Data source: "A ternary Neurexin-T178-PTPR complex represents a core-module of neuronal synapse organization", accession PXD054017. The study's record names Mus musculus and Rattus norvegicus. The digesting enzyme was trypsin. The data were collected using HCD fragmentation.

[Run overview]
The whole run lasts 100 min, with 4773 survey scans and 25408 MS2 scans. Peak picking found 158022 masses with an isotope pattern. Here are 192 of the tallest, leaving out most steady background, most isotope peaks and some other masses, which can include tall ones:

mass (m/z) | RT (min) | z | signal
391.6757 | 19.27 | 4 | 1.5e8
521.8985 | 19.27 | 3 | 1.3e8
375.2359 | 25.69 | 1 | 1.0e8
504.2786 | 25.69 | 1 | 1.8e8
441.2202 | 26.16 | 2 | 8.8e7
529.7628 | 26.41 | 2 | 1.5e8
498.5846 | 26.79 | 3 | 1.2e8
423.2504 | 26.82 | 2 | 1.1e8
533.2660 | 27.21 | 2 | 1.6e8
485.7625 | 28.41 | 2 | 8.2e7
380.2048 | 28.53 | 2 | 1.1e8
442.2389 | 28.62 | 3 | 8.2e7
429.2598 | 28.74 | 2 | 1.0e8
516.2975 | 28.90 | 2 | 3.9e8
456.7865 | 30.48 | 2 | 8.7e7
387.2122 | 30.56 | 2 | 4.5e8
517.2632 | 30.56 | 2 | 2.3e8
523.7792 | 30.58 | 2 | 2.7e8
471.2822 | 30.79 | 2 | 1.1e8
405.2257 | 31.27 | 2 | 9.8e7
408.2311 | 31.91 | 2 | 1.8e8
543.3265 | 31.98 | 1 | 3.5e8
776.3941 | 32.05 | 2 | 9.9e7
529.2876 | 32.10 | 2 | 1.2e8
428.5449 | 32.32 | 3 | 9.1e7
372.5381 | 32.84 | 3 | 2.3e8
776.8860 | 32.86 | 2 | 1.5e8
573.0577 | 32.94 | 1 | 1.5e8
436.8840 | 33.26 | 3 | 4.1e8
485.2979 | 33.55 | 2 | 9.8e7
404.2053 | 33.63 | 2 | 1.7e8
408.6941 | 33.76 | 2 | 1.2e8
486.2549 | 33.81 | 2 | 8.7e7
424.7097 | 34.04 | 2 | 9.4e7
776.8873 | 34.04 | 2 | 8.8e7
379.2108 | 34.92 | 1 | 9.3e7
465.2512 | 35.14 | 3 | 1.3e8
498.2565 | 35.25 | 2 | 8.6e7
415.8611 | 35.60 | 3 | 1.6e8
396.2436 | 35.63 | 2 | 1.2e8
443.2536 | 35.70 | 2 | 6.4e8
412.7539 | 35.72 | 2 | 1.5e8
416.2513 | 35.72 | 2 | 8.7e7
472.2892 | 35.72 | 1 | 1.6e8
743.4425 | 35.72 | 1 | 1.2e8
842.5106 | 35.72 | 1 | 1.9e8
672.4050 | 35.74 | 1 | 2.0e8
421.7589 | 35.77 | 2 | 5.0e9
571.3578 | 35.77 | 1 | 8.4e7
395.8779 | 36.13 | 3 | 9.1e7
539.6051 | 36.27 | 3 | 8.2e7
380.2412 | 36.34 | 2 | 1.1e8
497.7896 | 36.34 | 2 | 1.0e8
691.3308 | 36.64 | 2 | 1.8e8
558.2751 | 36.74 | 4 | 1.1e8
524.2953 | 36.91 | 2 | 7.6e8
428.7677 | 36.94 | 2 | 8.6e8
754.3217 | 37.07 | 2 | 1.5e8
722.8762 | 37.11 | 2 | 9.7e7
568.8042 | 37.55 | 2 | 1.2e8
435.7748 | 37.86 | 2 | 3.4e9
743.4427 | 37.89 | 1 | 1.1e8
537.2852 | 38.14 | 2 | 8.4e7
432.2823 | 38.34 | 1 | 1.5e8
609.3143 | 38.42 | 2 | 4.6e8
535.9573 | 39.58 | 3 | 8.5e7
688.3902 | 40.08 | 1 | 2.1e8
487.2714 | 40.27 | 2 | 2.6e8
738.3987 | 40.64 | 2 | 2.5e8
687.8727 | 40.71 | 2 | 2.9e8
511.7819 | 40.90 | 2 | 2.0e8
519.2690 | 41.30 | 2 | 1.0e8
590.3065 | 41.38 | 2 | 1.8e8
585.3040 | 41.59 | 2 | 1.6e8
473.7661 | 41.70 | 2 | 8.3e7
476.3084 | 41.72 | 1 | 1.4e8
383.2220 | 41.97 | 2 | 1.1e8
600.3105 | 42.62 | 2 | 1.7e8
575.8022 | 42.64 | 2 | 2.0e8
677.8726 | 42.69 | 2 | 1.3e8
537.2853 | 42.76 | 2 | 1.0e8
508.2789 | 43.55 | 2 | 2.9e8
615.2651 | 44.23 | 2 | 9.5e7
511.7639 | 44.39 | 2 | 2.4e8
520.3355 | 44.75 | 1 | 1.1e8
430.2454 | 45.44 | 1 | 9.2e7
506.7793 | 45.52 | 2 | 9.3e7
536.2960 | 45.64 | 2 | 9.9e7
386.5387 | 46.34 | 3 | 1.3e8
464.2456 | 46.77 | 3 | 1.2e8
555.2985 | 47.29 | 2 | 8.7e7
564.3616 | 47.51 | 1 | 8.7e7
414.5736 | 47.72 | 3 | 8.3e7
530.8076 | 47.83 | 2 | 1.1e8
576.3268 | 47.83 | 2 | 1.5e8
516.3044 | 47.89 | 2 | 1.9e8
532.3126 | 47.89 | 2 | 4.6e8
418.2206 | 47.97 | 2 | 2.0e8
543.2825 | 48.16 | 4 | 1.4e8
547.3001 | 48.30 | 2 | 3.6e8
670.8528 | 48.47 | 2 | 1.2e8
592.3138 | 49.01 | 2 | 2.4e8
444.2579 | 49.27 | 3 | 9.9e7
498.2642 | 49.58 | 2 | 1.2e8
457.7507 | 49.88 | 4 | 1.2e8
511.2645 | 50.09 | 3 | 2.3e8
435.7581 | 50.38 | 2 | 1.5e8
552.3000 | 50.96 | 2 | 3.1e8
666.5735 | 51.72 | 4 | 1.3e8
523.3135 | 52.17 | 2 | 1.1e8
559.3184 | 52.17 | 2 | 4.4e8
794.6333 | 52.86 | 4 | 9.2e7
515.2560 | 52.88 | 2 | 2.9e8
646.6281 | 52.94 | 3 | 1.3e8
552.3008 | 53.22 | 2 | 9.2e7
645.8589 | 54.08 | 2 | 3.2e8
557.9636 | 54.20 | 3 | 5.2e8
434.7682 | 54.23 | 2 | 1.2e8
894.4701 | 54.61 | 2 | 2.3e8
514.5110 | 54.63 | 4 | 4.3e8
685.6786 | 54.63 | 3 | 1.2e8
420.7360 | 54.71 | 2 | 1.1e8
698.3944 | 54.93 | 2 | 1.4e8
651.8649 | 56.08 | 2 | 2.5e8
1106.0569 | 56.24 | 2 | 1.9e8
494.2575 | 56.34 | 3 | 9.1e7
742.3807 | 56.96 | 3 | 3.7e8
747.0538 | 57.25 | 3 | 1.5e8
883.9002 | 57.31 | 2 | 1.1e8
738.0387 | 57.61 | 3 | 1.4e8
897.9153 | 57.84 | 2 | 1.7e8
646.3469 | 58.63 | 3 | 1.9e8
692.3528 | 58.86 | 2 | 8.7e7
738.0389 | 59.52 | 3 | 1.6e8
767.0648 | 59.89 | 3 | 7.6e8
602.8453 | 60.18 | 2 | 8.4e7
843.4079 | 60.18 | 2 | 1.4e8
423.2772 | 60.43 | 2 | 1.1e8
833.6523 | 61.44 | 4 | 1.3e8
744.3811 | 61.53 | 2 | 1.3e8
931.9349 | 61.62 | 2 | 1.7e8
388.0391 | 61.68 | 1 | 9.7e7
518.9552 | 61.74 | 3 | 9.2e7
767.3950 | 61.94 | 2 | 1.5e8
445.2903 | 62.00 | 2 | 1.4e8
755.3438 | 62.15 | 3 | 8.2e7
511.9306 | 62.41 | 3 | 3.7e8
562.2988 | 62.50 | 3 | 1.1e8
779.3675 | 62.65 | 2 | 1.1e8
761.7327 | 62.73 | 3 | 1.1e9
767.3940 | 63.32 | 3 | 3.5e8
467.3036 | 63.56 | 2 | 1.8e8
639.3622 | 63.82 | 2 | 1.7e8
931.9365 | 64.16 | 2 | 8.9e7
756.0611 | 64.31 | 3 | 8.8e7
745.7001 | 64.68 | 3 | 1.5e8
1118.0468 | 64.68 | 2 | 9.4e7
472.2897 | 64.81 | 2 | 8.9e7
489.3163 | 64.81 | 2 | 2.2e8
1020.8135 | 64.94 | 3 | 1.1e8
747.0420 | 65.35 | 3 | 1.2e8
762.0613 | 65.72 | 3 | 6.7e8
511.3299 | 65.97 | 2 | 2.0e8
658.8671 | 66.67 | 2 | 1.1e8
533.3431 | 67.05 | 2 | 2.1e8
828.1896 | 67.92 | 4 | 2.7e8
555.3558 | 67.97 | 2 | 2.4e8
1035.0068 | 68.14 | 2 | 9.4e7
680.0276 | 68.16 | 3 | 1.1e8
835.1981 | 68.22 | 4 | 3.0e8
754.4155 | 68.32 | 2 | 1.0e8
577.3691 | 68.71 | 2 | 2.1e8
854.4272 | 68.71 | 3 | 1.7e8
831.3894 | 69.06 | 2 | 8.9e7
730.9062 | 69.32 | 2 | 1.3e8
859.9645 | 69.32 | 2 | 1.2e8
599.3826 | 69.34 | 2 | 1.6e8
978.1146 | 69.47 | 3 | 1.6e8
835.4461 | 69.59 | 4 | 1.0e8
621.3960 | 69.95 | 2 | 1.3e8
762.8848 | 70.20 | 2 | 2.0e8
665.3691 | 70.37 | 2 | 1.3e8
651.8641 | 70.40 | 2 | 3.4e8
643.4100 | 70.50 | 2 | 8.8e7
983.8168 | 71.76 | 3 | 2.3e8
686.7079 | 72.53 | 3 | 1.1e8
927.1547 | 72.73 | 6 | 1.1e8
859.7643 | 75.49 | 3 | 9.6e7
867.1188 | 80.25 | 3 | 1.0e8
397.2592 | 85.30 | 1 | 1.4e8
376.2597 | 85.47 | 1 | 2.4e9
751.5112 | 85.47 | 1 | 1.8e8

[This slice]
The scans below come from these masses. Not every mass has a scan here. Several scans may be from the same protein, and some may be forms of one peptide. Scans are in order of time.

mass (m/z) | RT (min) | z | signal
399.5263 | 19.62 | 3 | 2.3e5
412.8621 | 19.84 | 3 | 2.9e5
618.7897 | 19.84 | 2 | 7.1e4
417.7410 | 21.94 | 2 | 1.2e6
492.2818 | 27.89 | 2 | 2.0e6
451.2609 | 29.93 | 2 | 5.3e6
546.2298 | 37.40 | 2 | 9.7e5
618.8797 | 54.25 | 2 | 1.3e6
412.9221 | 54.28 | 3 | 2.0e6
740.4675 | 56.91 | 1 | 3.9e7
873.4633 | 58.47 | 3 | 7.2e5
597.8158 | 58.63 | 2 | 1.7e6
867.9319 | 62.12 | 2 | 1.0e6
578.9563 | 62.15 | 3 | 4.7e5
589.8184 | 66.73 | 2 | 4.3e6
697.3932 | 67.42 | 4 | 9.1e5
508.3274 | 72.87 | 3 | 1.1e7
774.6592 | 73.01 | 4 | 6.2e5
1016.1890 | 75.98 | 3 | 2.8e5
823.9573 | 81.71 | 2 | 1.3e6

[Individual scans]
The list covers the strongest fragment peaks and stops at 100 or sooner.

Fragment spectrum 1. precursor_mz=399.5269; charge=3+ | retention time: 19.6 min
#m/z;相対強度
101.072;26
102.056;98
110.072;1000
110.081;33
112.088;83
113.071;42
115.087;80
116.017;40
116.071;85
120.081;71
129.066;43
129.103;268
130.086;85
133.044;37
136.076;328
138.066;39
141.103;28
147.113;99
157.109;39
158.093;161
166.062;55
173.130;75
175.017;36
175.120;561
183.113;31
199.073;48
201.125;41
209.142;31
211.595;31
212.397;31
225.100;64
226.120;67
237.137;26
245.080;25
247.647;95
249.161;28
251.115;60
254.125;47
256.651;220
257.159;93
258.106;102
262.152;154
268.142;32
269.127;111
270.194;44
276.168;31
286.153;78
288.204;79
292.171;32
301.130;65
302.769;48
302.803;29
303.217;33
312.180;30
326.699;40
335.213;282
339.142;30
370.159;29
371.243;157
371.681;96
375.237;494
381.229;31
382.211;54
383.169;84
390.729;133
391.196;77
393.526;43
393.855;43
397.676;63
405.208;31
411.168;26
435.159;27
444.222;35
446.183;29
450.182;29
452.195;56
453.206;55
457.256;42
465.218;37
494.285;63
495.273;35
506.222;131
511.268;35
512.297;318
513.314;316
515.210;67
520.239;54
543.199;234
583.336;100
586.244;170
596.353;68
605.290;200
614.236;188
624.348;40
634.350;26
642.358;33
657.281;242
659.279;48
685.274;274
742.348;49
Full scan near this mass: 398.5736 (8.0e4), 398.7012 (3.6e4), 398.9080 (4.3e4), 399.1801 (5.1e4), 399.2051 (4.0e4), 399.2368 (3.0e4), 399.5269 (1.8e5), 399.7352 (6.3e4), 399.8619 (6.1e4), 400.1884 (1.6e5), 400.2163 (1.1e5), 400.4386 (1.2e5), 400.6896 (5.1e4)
Explained peaks: {"101.07": "Q immonium", "110.07": "H immonium", "112.09": "R-NH3 immonium", "133.04": "C(cam) immonium", "157.11": "y1-H2O", "158.09": "y1-NH3", "173.13": "internal-SL-CO", "175.12": "y1", "183.11": "internal-SL-H2O", "201.13": "internal-SL", "225.10": "internal-HS", "247.65": "y4-H2O++", "251.12": "b2-NH3", "256.65": "y4++", "268.14": "b2", "270.19": "y2-H2O", "288.20": "y2", "292.17": "y5++", "375.24": "y3", "383.17": "b3", "393.53": "p-H2O+++", "393.86": "p-NH3+++", "446.18": "b8-H2O++", "465.22": "y8++", "494.29": "y4-H2O", "495.27": "y4-NH3", "512.30": "y4", "543.20": "b4", "583.34": "y5", "586.24": "a5", "614.24": "b5", "657.28": "a6", "685.27": "b6"}
Hits:
  (pyro)-QRDC(cam)AAHSLR, 99%
Source protein: Metabotropic glutamate receptor 2 (Grm2, P31421, Rattus norvegicus)

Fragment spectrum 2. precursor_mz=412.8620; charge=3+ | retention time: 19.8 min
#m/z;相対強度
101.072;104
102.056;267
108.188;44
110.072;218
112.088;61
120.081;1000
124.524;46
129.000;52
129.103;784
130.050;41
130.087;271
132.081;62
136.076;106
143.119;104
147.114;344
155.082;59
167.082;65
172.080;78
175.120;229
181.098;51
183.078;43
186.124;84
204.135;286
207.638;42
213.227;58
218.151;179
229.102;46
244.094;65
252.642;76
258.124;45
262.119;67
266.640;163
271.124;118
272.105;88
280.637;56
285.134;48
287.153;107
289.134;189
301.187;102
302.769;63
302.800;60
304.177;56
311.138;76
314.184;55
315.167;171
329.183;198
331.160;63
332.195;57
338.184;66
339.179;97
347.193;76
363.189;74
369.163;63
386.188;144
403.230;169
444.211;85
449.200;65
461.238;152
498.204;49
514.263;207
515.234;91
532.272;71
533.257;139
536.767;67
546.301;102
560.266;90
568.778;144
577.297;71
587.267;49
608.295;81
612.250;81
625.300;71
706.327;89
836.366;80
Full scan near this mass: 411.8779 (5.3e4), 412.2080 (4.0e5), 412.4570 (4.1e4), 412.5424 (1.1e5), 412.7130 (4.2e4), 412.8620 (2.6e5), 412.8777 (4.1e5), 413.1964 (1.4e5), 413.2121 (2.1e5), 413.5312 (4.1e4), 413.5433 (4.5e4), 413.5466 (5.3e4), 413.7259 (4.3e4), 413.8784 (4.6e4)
Explained peaks: {"102.06": "E immonium", "120.08": "F immonium", "129.10": "y1-H2O", "130.09": "y1-NH3", "147.11": "y1", "218.15": "y2", "271.12": "b2-H2O", "272.11": "b2-NH3", "289.13": "b2", "329.18": "y3-H2O", "347.19": "y3", "369.16": "b3-NH3", "386.19": "b3", "444.21": "y4-NH3", "461.24": "y4", "498.20": "b4-NH3", "515.23": "b4", "612.25": "b5-NH3"}
Hits:
  KC(cam)PENFNEAK, 99%
Source protein: Metabotropic glutamate receptor 2 (Grm2, P31421, Rattus norvegicus) (or a close relative)

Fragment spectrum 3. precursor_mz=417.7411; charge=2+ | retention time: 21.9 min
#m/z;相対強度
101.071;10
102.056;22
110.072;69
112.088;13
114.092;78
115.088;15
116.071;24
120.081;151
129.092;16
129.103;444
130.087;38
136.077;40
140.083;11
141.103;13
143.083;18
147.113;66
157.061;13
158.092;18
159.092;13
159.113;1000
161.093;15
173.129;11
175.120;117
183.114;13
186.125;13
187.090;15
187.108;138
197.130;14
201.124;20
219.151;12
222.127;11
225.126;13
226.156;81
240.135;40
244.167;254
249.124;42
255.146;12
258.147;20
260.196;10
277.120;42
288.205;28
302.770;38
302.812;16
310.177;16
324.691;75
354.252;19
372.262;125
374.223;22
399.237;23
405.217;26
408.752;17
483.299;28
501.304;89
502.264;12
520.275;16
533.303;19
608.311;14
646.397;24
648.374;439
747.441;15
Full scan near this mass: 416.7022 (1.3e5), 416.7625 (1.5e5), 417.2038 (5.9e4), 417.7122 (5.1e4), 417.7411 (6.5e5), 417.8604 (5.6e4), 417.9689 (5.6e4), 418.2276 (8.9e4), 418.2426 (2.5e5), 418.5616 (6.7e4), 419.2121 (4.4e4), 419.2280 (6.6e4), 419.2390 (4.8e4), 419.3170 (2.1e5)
Explained peaks: {"102.06": "E immonium", "120.08": "F immonium", "129.10": "y1-H2O", "130.09": "y1-NH3", "147.11": "y1", "159.11": "a2", "187.11": "b2", "226.16": "y2-H2O", "240.14": "internal-EK-H2O", "244.17": "y2", "249.12": "internal-FE-CO", "258.15": "internal-EK", "277.12": "internal-FE", "324.69": "y5++", "354.25": "y3-H2O", "372.26": "y3", "374.22": "y6++", "405.22": "internal-FEK", "483.30": "y4-H2O", "501.30": "y4", "502.26": "internal-FEKP", "648.37": "y5", "747.44": "y6"}
Hits:
  SVFEKPK, 99%
Source protein: Integrin alpha FG-GAP repeat containing 1 (Itfg1, A6KDC8, Rattus norvegicus)

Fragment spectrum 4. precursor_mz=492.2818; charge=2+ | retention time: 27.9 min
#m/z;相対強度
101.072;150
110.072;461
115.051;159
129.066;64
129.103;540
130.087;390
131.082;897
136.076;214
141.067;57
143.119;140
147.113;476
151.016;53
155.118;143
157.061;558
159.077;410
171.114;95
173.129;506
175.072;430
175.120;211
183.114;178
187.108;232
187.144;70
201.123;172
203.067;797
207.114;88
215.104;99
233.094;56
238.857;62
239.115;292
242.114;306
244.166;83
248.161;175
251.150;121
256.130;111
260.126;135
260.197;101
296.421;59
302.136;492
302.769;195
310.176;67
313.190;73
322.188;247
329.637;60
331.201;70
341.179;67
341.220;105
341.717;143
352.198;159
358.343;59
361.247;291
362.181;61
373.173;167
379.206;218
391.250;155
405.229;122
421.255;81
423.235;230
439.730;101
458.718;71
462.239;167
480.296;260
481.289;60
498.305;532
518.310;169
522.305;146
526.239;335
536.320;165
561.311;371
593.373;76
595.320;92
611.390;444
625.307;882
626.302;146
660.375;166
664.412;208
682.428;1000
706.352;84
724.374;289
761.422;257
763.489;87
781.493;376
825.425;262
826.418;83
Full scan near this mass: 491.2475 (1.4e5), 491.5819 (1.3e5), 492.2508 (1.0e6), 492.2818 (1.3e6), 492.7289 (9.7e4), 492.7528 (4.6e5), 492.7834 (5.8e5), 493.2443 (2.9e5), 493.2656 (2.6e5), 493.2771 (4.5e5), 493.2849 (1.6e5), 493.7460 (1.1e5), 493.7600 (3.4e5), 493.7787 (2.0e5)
Explained peaks: {"110.07": "H immonium", "129.10": "y1-H2O", "130.09": "y1-NH3", "147.11": "y1", "175.07": "a2", "203.07": "b2", "260.20": "y2", "302.14": "b3", "322.19": "internal-AIH", "341.72": "y6++", "352.20": "internal-IHT", "361.25": "y3", "373.17": "b4", "391.25": "y7++", "421.26": "internal-VAIH", "423.24": "internal-AIHT", "480.30": "y4-H2O", "498.31": "y4", "611.39": "y5", "664.41": "y6-H2O", "682.43": "y6", "706.35": "b7-H2O", "763.49": "y7-H2O", "781.49": "y7"}
Hits:
  SDVAIHTLK, 99%
Source protein: Integrin alpha FG-GAP repeat containing 1 (Itfg1, A6KDC8, Rattus norvegicus)
Apparently also in the isolation window: SATVVM(ox)MTK, charge 2, m/z 492.25; its peaks: b2 159.08, y2 248.16, b3 260.13, y3 379.21, y4 526.24, y5 625.31, y6 724.37, y7 825.43

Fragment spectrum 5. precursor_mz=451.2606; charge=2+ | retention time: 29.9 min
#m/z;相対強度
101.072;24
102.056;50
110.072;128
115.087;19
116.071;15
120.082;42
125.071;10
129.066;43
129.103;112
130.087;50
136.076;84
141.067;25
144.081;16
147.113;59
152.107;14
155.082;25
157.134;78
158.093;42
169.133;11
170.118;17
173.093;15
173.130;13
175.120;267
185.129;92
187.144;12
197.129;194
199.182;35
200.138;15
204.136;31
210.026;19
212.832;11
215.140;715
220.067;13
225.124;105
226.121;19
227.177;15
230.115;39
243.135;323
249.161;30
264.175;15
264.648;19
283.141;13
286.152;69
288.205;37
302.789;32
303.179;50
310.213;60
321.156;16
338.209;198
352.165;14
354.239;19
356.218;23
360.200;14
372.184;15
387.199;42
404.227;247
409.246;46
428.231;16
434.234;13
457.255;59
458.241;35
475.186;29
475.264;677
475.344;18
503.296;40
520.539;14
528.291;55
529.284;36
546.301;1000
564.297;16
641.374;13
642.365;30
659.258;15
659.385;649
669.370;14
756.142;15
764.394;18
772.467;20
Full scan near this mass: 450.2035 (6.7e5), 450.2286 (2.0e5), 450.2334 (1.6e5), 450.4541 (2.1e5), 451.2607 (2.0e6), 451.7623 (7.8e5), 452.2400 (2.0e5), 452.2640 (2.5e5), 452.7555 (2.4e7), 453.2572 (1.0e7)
Explained peaks: {"101.07": "Q immonium", "102.06": "a1", "155.08": "internal-AT-H2O", "157.13": "internal-LA-CO", "158.09": "y1-NH3", "173.09": "internal-AT", "175.12": "y1", "185.13": "internal-LA", "199.18": "internal-LL-CO", "215.14": "a2", "225.12": "b2-H2O", "227.18": "internal-LL", "230.12": "internal-TQ", "243.14": "b2", "264.65": "y5-H2O++", "286.15": "y2-NH3", "303.18": "y2", "338.21": "b3-H2O", "356.22": "b3", "387.20": "y3-NH3", "404.23": "y3", "409.25": "b4-H2O", "457.26": "y4-H2O", "458.24": "y4-NH3", "475.26": "y4", "528.29": "y5-H2O", "546.30": "y5", "641.37": "y6-H2O", "642.37": "y6-NH3", "659.39": "y6", "772.47": "y7"}
Hits:
  ELLAATQR, 99%
Source protein: Metabotropic glutamate receptor 2 (Grm2, P31421, Rattus norvegicus)

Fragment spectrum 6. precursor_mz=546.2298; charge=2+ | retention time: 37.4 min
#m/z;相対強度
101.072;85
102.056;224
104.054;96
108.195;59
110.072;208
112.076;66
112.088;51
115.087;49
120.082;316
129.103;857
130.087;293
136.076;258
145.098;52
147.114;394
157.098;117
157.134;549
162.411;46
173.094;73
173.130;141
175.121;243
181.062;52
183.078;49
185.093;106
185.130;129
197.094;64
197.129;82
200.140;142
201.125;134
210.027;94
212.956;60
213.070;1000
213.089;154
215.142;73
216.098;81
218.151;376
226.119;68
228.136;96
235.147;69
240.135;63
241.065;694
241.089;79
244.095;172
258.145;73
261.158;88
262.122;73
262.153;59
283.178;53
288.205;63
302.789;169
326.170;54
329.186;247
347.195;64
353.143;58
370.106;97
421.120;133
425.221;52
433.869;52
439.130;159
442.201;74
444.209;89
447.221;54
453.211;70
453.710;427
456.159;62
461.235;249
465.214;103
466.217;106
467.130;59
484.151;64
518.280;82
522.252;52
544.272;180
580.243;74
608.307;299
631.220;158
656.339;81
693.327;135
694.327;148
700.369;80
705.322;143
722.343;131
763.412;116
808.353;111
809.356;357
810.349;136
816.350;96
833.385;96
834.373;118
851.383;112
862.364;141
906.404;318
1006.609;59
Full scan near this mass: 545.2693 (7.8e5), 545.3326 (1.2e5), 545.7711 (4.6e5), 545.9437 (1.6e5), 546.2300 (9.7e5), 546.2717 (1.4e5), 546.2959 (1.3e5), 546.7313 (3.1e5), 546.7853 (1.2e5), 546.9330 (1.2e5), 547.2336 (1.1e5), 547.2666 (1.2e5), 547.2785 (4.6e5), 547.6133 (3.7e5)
Relative to scan 2, this peptide measures about 145.12 Da lighter. Shared peaks include scan 2's y1, y2, y3 and y4. Shifted by that mass: scan 2's b3 to 241.07 (b2 here), b4 to 370.11 (b3 here).
Explained peaks: {"102.06": "E immonium", "120.08": "F immonium", "129.10": "y1-H2O", "130.09": "y1-NH3", "147.11": "y1", "200.14": "y2-H2O", "201.13": "y2-NH3", "213.07": "a2", "218.15": "y2", "241.07": "b2", "329.19": "y3-H2O", "347.20": "y3", "370.11": "b3", "444.21": "y4-NH3", "456.16": "a4", "461.24": "y4", "466.22": "y8-NH3++", "467.13": "b4-NH3", "484.15": "b4", "608.31": "y5", "631.22": "b5", "705.32": "y6-NH3", "722.34": "y6", "833.39": "y7-H2O", "834.37": "y7-NH3", "851.38": "y7"}
Hits:
  C(pyrocam)PENFNEAK, 75%
  other, 25%
Source protein: Metabotropic glutamate receptor 2 (Grm2, P31421, Rattus norvegicus) (or a close relative), if the peptide is right

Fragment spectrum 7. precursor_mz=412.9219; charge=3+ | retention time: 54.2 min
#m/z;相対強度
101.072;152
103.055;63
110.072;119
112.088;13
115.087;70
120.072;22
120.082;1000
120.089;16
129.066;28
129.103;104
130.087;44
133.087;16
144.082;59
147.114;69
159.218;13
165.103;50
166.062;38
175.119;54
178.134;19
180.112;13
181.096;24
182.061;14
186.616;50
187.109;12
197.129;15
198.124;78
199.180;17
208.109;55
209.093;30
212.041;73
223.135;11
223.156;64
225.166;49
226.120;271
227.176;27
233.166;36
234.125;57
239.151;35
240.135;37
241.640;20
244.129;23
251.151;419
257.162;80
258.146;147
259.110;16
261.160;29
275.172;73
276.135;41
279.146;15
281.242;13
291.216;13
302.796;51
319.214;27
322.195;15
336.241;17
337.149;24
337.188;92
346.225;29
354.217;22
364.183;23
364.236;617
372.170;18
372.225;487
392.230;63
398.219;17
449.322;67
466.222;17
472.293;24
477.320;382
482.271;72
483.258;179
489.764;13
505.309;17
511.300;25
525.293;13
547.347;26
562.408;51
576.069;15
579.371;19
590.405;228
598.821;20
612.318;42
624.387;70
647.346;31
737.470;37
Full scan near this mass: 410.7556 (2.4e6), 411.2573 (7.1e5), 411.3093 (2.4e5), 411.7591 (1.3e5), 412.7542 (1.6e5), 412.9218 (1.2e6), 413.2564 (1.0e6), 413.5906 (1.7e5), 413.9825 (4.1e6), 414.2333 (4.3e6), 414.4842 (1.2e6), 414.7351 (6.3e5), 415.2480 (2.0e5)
Explained peaks: {"101.07": "Q immonium", "110.07": "H immonium", "120.08": "F immonium", "129.10": "y1-H2O", "130.09": "y1-NH3", "147.11": "y1", "186.62": "y3++", "198.12": "internal-QP-CO", "199.18": "internal-II-CO", "223.16": "a2", "226.12": "internal-QP", "227.18": "internal-II", "233.17": "internal-LF-CO", "251.15": "b2", "257.16": "y2-H2O", "258.15": "y2-NH3", "261.16": "internal-LF", "275.17": "y2", "276.14": "internal-FQ", "336.24": "a3", "346.23": "b3-H2O", "354.22": "y3-H2O", "364.24": "b3", "372.23": "y3", "449.32": "a4", "477.32": "b4", "482.27": "y4-H2O", "483.26": "y4-NH3", "562.41": "a5", "590.41": "b5", "737.47": "b6"}
Hits:
  LHIILFQPQK, 99%
Source protein: Metabotropic glutamate receptor 2 (Grm2, P31421, Rattus norvegicus)

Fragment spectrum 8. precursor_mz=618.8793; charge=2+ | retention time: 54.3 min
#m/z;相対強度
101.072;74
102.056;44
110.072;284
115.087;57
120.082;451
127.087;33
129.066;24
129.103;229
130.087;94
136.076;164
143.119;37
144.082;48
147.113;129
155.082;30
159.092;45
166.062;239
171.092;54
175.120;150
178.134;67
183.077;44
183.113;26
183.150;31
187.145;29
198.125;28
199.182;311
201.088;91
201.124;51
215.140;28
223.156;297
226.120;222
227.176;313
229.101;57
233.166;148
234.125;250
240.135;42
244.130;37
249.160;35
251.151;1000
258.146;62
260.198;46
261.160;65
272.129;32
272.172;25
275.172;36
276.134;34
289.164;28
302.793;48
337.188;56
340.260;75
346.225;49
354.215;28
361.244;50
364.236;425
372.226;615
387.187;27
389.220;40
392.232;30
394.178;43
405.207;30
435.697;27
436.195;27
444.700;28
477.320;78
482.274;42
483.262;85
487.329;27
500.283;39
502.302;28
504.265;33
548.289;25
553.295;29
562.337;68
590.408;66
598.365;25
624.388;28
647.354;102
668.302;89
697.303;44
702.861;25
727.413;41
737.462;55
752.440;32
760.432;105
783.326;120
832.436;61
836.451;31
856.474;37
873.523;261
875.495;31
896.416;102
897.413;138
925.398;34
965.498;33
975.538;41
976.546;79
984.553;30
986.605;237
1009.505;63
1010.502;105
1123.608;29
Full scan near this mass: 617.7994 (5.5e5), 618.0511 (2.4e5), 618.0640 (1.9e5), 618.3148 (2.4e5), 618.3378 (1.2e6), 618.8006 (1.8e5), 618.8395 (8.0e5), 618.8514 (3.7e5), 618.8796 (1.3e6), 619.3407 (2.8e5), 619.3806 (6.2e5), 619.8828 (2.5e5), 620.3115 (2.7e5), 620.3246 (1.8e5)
The same neutral mass as scan 7, in a different charge state and at about the same time. Recurring here: that scan's b2, b3, b4, b5, y1, y2 and y3.
Explained peaks: {"101.07": "Q immonium", "110.07": "H immonium", "120.08": "F immonium", "129.10": "y1-H2O", "130.09": "y1-NH3", "147.11": "y1", "198.13": "internal-QP-CO", "223.16": "a2", "226.12": "internal-QP", "233.17": "internal-LF-CO", "251.15": "b2", "258.15": "y2-NH3", "261.16": "internal-LF", "275.17": "y2", "276.13": "internal-FQ", "346.23": "b3-H2O", "354.22": "y3-H2O", "364.24": "b3", "372.23": "y3", "389.22": "internal-LFQ", "477.32": "b4", "482.27": "y4-H2O", "483.26": "y4-NH3", "487.33": "internal-IILF", "500.28": "y4", "502.30": "internal-ILFQ", "562.34": "y9++", "590.41": "b5", "647.35": "y5", "760.43": "y6", "873.52": "y7", "986.61": "y8"}
Hits:
  LHIILFQPQK, 99%
Source protein: Metabotropic glutamate receptor 2 (Grm2, P31421, Rattus norvegicus)
Apparently also in the isolation window: LLIIDYSENR, charge 2, m/z 618.34; its peaks: y1 175.12, b2 227.18, y2 289.16, b3 340.26, y5 668.30, y6 783.33, y7 896.42, y8 1009.51

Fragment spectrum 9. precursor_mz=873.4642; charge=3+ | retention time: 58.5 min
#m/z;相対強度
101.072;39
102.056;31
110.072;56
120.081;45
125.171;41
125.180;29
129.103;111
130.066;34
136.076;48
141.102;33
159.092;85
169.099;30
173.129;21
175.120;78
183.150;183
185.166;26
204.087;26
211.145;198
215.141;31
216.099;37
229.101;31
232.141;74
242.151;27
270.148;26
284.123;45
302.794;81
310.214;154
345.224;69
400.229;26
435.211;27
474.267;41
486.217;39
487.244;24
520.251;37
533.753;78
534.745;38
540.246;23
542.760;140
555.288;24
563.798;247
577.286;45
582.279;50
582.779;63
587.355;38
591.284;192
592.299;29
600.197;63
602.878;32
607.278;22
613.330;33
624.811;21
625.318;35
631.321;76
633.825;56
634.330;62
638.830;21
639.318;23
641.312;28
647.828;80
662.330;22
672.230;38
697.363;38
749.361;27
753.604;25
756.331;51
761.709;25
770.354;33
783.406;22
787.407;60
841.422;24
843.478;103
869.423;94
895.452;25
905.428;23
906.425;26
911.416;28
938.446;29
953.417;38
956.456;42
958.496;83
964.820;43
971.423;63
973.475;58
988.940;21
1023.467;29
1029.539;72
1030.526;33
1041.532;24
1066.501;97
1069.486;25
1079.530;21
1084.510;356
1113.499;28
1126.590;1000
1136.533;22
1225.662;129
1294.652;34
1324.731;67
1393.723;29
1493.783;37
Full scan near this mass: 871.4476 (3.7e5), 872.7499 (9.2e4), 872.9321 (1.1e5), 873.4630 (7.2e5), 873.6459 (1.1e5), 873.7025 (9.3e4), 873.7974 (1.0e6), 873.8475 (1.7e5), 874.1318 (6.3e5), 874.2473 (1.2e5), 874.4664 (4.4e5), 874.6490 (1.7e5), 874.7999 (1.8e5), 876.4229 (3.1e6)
Explained peaks: {"101.07": "Q immonium", "102.06": "E immonium", "110.07": "H immonium", "136.08": "Y immonium", "141.10": "internal-PA-CO", "169.10": "internal-PA", "175.12": "y1", "183.15": "a2", "211.15": "b2", "216.10": "internal-SQ", "232.14": "y2", "242.15": "internal-QL", "284.12": "internal-PAD", "310.21": "internal-PLV", "345.22": "y3", "435.21": "b8++", "474.27": "y4", "520.25": "b5", "533.75": "b10-H2O++", "540.25": "internal-PADQQ", "542.76": "b10++", "555.29": "y10-NH3++", "563.80": "y10++", "582.28": "b11-H2O++", "582.78": "b11-NH3++", "587.36": "y5", "591.28": "b11++", "607.28": "b6", "613.33": "y11++", "638.83": "b12-H2O++", "639.32": "b12-NH3++", "647.83": "b12++", "697.36": "b13++", "770.35": "b7", "841.42": "a8", "843.48": "y7", "869.42": "b8", "938.45": "b9-H2O", "956.46": "b9", "958.50": "y8", "1029.54": "y9", "1066.50": "b10-H2O", "1084.51": "b10", "1126.59": "y10", "1225.66": "y11", "1294.65": "b12", "1324.73": "y12", "1393.72": "b13"}
Hits:
  LPGDHSYVSQPLVVPADQQLEIGR, 99%
Source protein: Family with sequence similarity 171, member A1 (Fam171a1, A2ATK9, Mus musculus)

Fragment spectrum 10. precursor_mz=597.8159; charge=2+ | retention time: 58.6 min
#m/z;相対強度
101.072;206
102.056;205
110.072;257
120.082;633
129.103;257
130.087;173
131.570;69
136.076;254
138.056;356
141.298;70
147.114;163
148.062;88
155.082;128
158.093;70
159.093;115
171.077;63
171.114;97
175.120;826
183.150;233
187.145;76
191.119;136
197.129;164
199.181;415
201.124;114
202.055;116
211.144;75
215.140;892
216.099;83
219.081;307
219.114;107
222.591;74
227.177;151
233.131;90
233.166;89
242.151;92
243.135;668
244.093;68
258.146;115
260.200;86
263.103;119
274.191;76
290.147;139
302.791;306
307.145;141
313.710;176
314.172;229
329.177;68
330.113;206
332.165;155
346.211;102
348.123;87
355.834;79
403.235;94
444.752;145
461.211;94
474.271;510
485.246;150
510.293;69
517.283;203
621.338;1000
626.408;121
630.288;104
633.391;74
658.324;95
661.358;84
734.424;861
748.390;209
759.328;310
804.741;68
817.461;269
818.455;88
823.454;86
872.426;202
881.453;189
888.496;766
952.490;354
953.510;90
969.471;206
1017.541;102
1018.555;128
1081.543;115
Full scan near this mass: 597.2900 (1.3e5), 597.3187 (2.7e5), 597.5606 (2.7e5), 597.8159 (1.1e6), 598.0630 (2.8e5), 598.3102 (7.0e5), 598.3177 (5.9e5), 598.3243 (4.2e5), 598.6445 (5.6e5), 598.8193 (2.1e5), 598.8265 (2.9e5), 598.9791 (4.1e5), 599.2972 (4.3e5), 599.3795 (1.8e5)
Explained peaks: {"102.06": "E immonium", "120.08": "F immonium", "158.09": "y1-NH3", "175.12": "y1", "215.14": "a2", "243.14": "b2", "290.15": "y2", "314.17": "b3", "330.11": "internal-EAM(ox)-H2O", "332.17": "internal-AM(ox)L", "348.12": "internal-EAM(ox)", "403.24": "y3", "461.21": "b4", "474.27": "y4", "510.29": "b5-CH4SO", "621.34": "y5", "734.42": "y6", "817.46": "y7-CH4SO", "881.45": "y7", "888.50": "y8-CH4SO", "952.49": "y8", "1017.54": "y9-CH4SO", "1081.54": "y9"}
Hits:
  LEAM(ox)LFALDR, 99%
Source protein: Metabotropic glutamate receptor 2 (Grm2, P31421, Rattus norvegicus) (or a close relative)

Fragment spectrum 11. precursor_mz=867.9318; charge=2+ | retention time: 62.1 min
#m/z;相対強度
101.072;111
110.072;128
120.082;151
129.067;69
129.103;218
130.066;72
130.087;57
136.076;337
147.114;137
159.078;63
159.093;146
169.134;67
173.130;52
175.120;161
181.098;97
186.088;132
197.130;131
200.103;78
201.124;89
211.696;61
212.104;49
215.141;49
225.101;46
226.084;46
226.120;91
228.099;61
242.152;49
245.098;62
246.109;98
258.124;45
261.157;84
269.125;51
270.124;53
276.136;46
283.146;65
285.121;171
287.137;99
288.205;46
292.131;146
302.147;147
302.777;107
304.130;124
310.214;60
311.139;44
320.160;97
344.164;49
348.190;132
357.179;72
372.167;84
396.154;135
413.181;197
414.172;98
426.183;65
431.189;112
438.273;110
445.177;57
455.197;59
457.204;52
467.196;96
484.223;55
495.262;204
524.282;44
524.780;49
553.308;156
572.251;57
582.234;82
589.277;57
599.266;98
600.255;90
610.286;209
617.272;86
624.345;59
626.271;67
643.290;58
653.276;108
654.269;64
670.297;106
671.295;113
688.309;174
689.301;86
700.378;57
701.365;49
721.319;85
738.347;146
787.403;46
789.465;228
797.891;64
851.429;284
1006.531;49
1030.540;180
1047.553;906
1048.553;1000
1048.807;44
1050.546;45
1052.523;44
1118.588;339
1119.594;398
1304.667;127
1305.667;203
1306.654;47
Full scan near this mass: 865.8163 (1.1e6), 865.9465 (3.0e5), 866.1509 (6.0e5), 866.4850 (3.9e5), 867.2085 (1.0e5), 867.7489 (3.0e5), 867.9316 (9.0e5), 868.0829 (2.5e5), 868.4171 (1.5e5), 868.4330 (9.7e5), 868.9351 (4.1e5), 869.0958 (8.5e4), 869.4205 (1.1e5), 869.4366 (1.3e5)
Explained peaks: {"101.07": "Q immonium", "120.08": "F immonium", "129.10": "y1-H2O", "130.09": "y1-NH3", "147.11": "y1", "159.09": "W immonium", "228.10": "b3-H2O", "246.11": "b3", "261.16": "y2", "269.13": "internal-TGQ-H2O", "285.12": "b4-H2O", "287.14": "internal-TGQ", "310.21": "internal-PVL", "348.19": "y3", "357.18": "internal-LQD", "372.17": "internal-GQW", "413.18": "b5-H2O", "431.19": "b5", "438.27": "internal-PVLQ", "495.26": "y4", "524.28": "y9++", "524.78": "y9++ M+1", "589.28": "a6", "599.27": "b6-H2O", "610.29": "y5", "617.27": "b6", "670.30": "b7-H2O", "688.31": "b7", "721.32": "y6-NH3", "738.35": "y6", "851.43": "y7", "1047.55": "y9", "1048.55": "y9 M+1", "1118.59": "y10", "1119.59": "y10 M+1", "1304.67": "y11", "1305.67": "y11 M+1"}
Hits:
  SGTGQWAPVLQDFSNK, 99%
Source protein: Integrin alpha FG-GAP repeat containing 1 (Itfg1, A6KDC8, Rattus norvegicus)

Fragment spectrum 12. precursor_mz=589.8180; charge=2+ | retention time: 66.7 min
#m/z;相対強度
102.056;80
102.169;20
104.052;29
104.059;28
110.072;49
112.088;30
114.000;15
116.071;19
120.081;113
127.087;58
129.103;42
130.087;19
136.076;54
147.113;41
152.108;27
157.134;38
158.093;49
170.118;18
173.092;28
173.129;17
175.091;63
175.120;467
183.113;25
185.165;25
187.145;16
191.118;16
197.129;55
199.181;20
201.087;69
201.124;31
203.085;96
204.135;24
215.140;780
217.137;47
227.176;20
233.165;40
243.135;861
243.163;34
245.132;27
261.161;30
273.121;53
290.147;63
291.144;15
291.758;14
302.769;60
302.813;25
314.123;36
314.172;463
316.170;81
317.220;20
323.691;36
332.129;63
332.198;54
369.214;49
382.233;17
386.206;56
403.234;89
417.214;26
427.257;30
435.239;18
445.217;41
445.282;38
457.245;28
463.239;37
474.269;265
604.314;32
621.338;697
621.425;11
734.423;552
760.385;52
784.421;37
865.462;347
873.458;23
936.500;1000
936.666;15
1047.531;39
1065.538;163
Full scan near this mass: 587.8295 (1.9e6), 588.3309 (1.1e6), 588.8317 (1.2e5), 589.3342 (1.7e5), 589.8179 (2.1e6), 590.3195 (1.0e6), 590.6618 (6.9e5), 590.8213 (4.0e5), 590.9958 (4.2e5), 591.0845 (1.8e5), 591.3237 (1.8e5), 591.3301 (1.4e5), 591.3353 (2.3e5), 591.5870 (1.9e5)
Against scan 10, the neutral mass is about 16.00 Da lighter. The peaks in common include that scan's b2, b3, y1, y2, y3, y4, y5 and y6. Moved by the same mass: that scan's b4 to 445.22, y7 to 865.46, y8 to 936.50, y9 to 1065.54.
Explained peaks: {"102.06": "E immonium", "104.05": "M immonium", "112.09": "R-NH3 immonium", "120.08": "F immonium", "158.09": "y1-NH3", "173.09": "internal-EA-CO", "175.09": "internal-AM-CO", "175.12": "y1", "201.09": "internal-EA", "203.09": "internal-AM", "215.14": "a2", "217.14": "internal-ML-CO", "233.17": "internal-LF-CO", "243.14": "b2", "245.13": "internal-ML", "261.16": "internal-LF", "273.12": "y2-NH3", "290.15": "y2", "314.17": "b3", "316.17": "internal-AML", "332.13": "internal-EAM", "332.20": "internal-LFA", "386.21": "y3-NH3", "403.23": "y3", "445.22": "b4", "445.28": "internal-LFAL", "457.25": "y4-NH3", "463.24": "internal-AMLF", "474.27": "y4", "604.31": "y5-NH3", "621.34": "y5", "734.42": "y6", "865.46": "y7", "936.50": "y8", "1047.53": "y9-H2O", "1065.54": "y9"}
Hits:
  LEAMLFALDR, 99%
Source protein: Metabotropic glutamate receptor 2 (Grm2, P31421, Rattus norvegicus) (or a close relative)

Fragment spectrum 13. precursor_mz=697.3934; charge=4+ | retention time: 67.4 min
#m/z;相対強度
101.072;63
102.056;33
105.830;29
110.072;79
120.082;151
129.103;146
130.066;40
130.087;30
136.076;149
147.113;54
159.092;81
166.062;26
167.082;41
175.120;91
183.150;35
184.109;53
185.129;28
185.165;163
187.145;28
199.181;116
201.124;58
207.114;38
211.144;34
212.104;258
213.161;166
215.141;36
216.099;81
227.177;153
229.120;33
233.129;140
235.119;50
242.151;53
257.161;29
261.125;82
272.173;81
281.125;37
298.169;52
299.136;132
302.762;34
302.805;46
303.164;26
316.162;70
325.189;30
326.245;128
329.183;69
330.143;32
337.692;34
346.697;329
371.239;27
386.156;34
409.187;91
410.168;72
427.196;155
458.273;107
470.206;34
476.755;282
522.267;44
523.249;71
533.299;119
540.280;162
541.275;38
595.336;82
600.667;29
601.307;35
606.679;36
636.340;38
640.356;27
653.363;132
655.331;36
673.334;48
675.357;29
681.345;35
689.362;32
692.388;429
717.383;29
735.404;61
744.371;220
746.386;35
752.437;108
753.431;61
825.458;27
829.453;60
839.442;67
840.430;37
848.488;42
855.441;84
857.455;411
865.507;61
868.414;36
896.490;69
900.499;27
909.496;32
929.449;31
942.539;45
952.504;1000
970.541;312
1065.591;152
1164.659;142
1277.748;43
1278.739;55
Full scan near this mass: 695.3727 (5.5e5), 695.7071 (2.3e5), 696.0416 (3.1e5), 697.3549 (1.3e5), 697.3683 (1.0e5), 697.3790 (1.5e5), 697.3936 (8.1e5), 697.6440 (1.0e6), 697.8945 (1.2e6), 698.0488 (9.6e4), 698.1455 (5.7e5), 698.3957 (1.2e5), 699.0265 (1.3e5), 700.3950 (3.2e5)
Explained peaks: {"101.07": "Q immonium", "102.06": "E immonium", "110.07": "H immonium", "136.08": "Y immonium", "159.09": "W immonium", "175.12": "y1", "183.15": "internal-IP-CO", "184.11": "internal-PN-CO", "185.13": "internal-AI", "185.17": "internal-IV-CO", "199.18": "internal-II-CO", "211.14": "internal-IP", "212.10": "internal-PN", "213.16": "internal-IV", "216.10": "internal-SQ", "227.18": "internal-II", "233.13": "internal-PY-CO", "235.12": "internal-PH", "242.15": "internal-QL", "257.16": "b2", "261.13": "internal-PY", "272.17": "y2", "281.13": "internal-PNS-H2O", "298.17": "y5++", "299.14": "internal-PNS", "325.19": "internal-IPN", "326.25": "internal-LIV", "329.18": "internal-SQL", "330.14": "internal-NSQ", "337.69": "y6-H2O++", "346.70": "y6++", "371.24": "y3", "427.20": "internal-PNSQ", "458.27": "y4", "476.76": "y8++", "533.30": "y9++", "540.28": "internal-PNSQL", "595.34": "y5", "653.36": "internal-PNSQLI", "673.33": "b5", "675.36": "y6-NH3", "692.39": "y6", "744.37": "b6", "839.44": "b7-H2O", "840.43": "b7-NH3", "857.46": "b7", "900.50": "y16-NH3++", "942.54": "a8", "952.50": "y8", "970.54": "b8", "1065.59": "y9", "1164.66": "y10", "1277.75": "y11"}
Hits:
  KQEWTAIIPNSQLIVIPYPHSVPR, 99%
Source protein: Integrin alpha FG-GAP repeat containing 1 (Itfg1, A6KDC8, Rattus norvegicus)

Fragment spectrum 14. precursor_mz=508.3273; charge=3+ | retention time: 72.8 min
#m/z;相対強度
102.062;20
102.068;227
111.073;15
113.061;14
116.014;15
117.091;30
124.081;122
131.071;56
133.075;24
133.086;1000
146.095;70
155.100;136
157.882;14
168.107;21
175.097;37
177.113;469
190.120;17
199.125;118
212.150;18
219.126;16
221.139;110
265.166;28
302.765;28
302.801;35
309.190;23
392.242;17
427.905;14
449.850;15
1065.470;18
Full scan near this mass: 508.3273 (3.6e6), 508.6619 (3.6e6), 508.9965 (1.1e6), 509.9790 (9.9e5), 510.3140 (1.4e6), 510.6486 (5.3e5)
Explained peaks: none made
Hits: no confident match

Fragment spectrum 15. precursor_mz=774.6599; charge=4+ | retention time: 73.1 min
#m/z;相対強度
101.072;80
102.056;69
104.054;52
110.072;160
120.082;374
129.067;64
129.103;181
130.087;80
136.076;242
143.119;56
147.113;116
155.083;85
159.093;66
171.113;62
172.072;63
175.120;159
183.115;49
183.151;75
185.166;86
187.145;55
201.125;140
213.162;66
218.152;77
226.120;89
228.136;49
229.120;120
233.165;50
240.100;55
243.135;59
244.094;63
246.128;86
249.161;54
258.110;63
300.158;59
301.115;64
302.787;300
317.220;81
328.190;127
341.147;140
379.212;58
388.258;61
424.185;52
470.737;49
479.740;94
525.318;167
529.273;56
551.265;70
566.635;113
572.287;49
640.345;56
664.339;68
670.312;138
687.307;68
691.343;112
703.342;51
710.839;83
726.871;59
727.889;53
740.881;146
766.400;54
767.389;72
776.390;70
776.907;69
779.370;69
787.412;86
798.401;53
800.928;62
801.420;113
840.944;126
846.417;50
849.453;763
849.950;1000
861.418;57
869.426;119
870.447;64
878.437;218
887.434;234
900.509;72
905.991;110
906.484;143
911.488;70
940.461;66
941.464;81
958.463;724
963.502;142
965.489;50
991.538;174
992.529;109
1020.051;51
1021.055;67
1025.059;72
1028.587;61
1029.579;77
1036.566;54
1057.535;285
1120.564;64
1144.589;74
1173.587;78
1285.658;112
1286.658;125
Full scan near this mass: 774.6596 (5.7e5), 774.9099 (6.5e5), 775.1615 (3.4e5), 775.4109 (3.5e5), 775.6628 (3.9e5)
Explained peaks: {"101.07": "internal-GA-CO", "110.07": "H immonium", "120.08": "F immonium", "129.07": "internal-GA", "129.10": "y1-H2O", "130.09": "y1-NH3", "143.12": "internal-AV-CO", "147.11": "y1", "155.08": "internal-PG", "171.11": "internal-AV", "185.17": "internal-VI-CO", "201.13": "y2-NH3", "213.16": "internal-VI", "218.15": "y2", "226.12": "internal-PGA", "229.12": "internal-ID", "244.09": "internal-GAD", "317.22": "y3", "328.19": "internal-VID", "341.15": "internal-PGAD", "379.21": "internal-HAVA", "388.26": "y4", "470.74": "b9-H2O++", "479.74": "b9++", "525.32": "y5", "529.27": "b10++", "566.64": "y16+++", "572.29": "b5", "640.35": "y6", "687.31": "b6", "727.89": "y13-H2O++", "776.91": "b15++", "787.41": "y7", "800.93": "y15++", "840.94": "y16-NH3++", "849.45": "y16++", "849.95": "y16++ M+1", "869.43": "b8-H2O", "887.43": "b8", "900.51": "y8", "905.99": "y17++", "940.46": "b9-H2O", "958.46": "b9", "963.50": "y18++", "1020.05": "y19++", "1028.59": "y9", "1057.54": "b10", "1285.66": "b12", "1286.66": "b12 M+1"}
Hits:
  SVTHFDSLAVIDIPGADTLDKLFDHAVAK, 99%
Source protein: Long-chain-fatty-acid--CoA ligase 4 (Acsl4, O35547, Rattus norvegicus)

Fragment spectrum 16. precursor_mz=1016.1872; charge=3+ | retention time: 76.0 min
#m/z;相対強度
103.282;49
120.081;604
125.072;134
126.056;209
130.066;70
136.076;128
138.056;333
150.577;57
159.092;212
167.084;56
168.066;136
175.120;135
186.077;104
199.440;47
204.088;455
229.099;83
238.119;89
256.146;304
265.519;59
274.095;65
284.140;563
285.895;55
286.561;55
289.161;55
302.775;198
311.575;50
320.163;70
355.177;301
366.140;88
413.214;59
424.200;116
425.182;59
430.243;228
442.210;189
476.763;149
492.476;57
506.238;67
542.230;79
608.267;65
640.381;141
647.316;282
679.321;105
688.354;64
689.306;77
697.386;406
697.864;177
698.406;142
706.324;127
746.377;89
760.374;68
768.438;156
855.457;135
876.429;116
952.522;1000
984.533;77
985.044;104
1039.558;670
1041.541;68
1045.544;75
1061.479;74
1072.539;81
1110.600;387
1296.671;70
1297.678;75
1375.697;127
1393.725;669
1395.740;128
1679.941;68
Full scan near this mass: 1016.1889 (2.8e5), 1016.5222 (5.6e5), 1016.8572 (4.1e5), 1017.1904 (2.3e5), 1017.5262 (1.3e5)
Explained peaks: {"120.08": "F immonium", "136.08": "Y immonium", "159.09": "W immonium", "175.12": "y1", "256.15": "internal-PW-CO", "284.14": "internal-PW", "320.16": "b3", "355.18": "internal-PWA", "413.21": "y4-NH3", "430.24": "y4", "442.21": "internal-PWAS", "476.76": "y10++", "506.24": "b4", "640.38": "y6", "688.35": "y14-H2O++", "697.39": "y7", "706.32": "b6", "768.44": "y8", "855.46": "y9", "876.43": "b8", "952.52": "y10", "1039.56": "y11", "1072.54": "b10-H2O", "1110.60": "y12", "1296.67": "y13", "1297.68": "y13 M+1", "1375.70": "y14-H2O", "1393.73": "y14"}
Hits:
  VGYWAEGLTLDTSFIPWASPSAGPLPASR, 99%
Source protein: Metabotropic glutamate receptor 2 (Grm2, P31421, Rattus norvegicus)

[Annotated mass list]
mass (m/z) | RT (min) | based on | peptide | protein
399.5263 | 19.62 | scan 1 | (pyro)-QRDC(cam)AAHSLR | Grm2
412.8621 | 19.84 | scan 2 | KC(cam)PENFNEAK | Grm2 (or a close relative)
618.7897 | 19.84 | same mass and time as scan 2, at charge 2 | KC(cam)PENFNEAK | Grm2 (or a close relative)
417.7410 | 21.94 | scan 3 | SVFEKPK | Itfg1
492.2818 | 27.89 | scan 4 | SDVAIHTLK | Itfg1
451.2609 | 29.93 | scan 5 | ELLAATQR | Grm2
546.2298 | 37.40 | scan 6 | C(pyrocam)PENFNEAK (uncertain) | Grm2 (or a close relative), if the peptide is right
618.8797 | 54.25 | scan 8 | LHIILFQPQK | Grm2
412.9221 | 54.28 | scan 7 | LHIILFQPQK | Grm2
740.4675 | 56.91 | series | probably an ethoxylated polymer, one of a series with steps of C2H4O | -
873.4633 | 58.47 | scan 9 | LPGDHSYVSQPLVVPADQQLEIGR | Fam171a1
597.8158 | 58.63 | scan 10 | LEAM(ox)LFALDR | Grm2 (or a close relative)
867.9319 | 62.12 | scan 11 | SGTGQWAPVLQDFSNK | Itfg1
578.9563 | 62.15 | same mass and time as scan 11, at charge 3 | SGTGQWAPVLQDFSNK | Itfg1
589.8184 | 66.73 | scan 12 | LEAMLFALDR | Grm2 (or a close relative)
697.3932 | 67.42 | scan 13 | KQEWTAIIPNSQLIVIPYPHSVPR | Itfg1
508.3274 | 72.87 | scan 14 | no label | -
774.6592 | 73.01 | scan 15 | SVTHFDSLAVIDIPGADTLDKLFDHAVAK | Acsl4
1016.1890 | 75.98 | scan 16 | VGYWAEGLTLDTSFIPWASPSAGPLPASR | Grm2
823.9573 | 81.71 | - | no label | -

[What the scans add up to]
- Scans 1, 2, 5, 7, 8, 10, 12 and 16: 6 peptides of Metabotropic glutamate receptor 2 (Grm2, P31421, Rattus norvegicus). These scans cover residues 62-71, 277-284, 359-368, 471-499, 751-760 and 814-823 of its 872 residues. 2 of the peptides could also come from a close relative. Scan 6 may belong here too.
- Scans 3, 4, 11 and 13: 4 peptides of Integrin alpha FG-GAP repeat containing 1 (Itfg1, A6KDC8, Rattus norvegicus). These scans cover residues 246-252, 293-308, 420-428 and 528-551 of its 610 residues.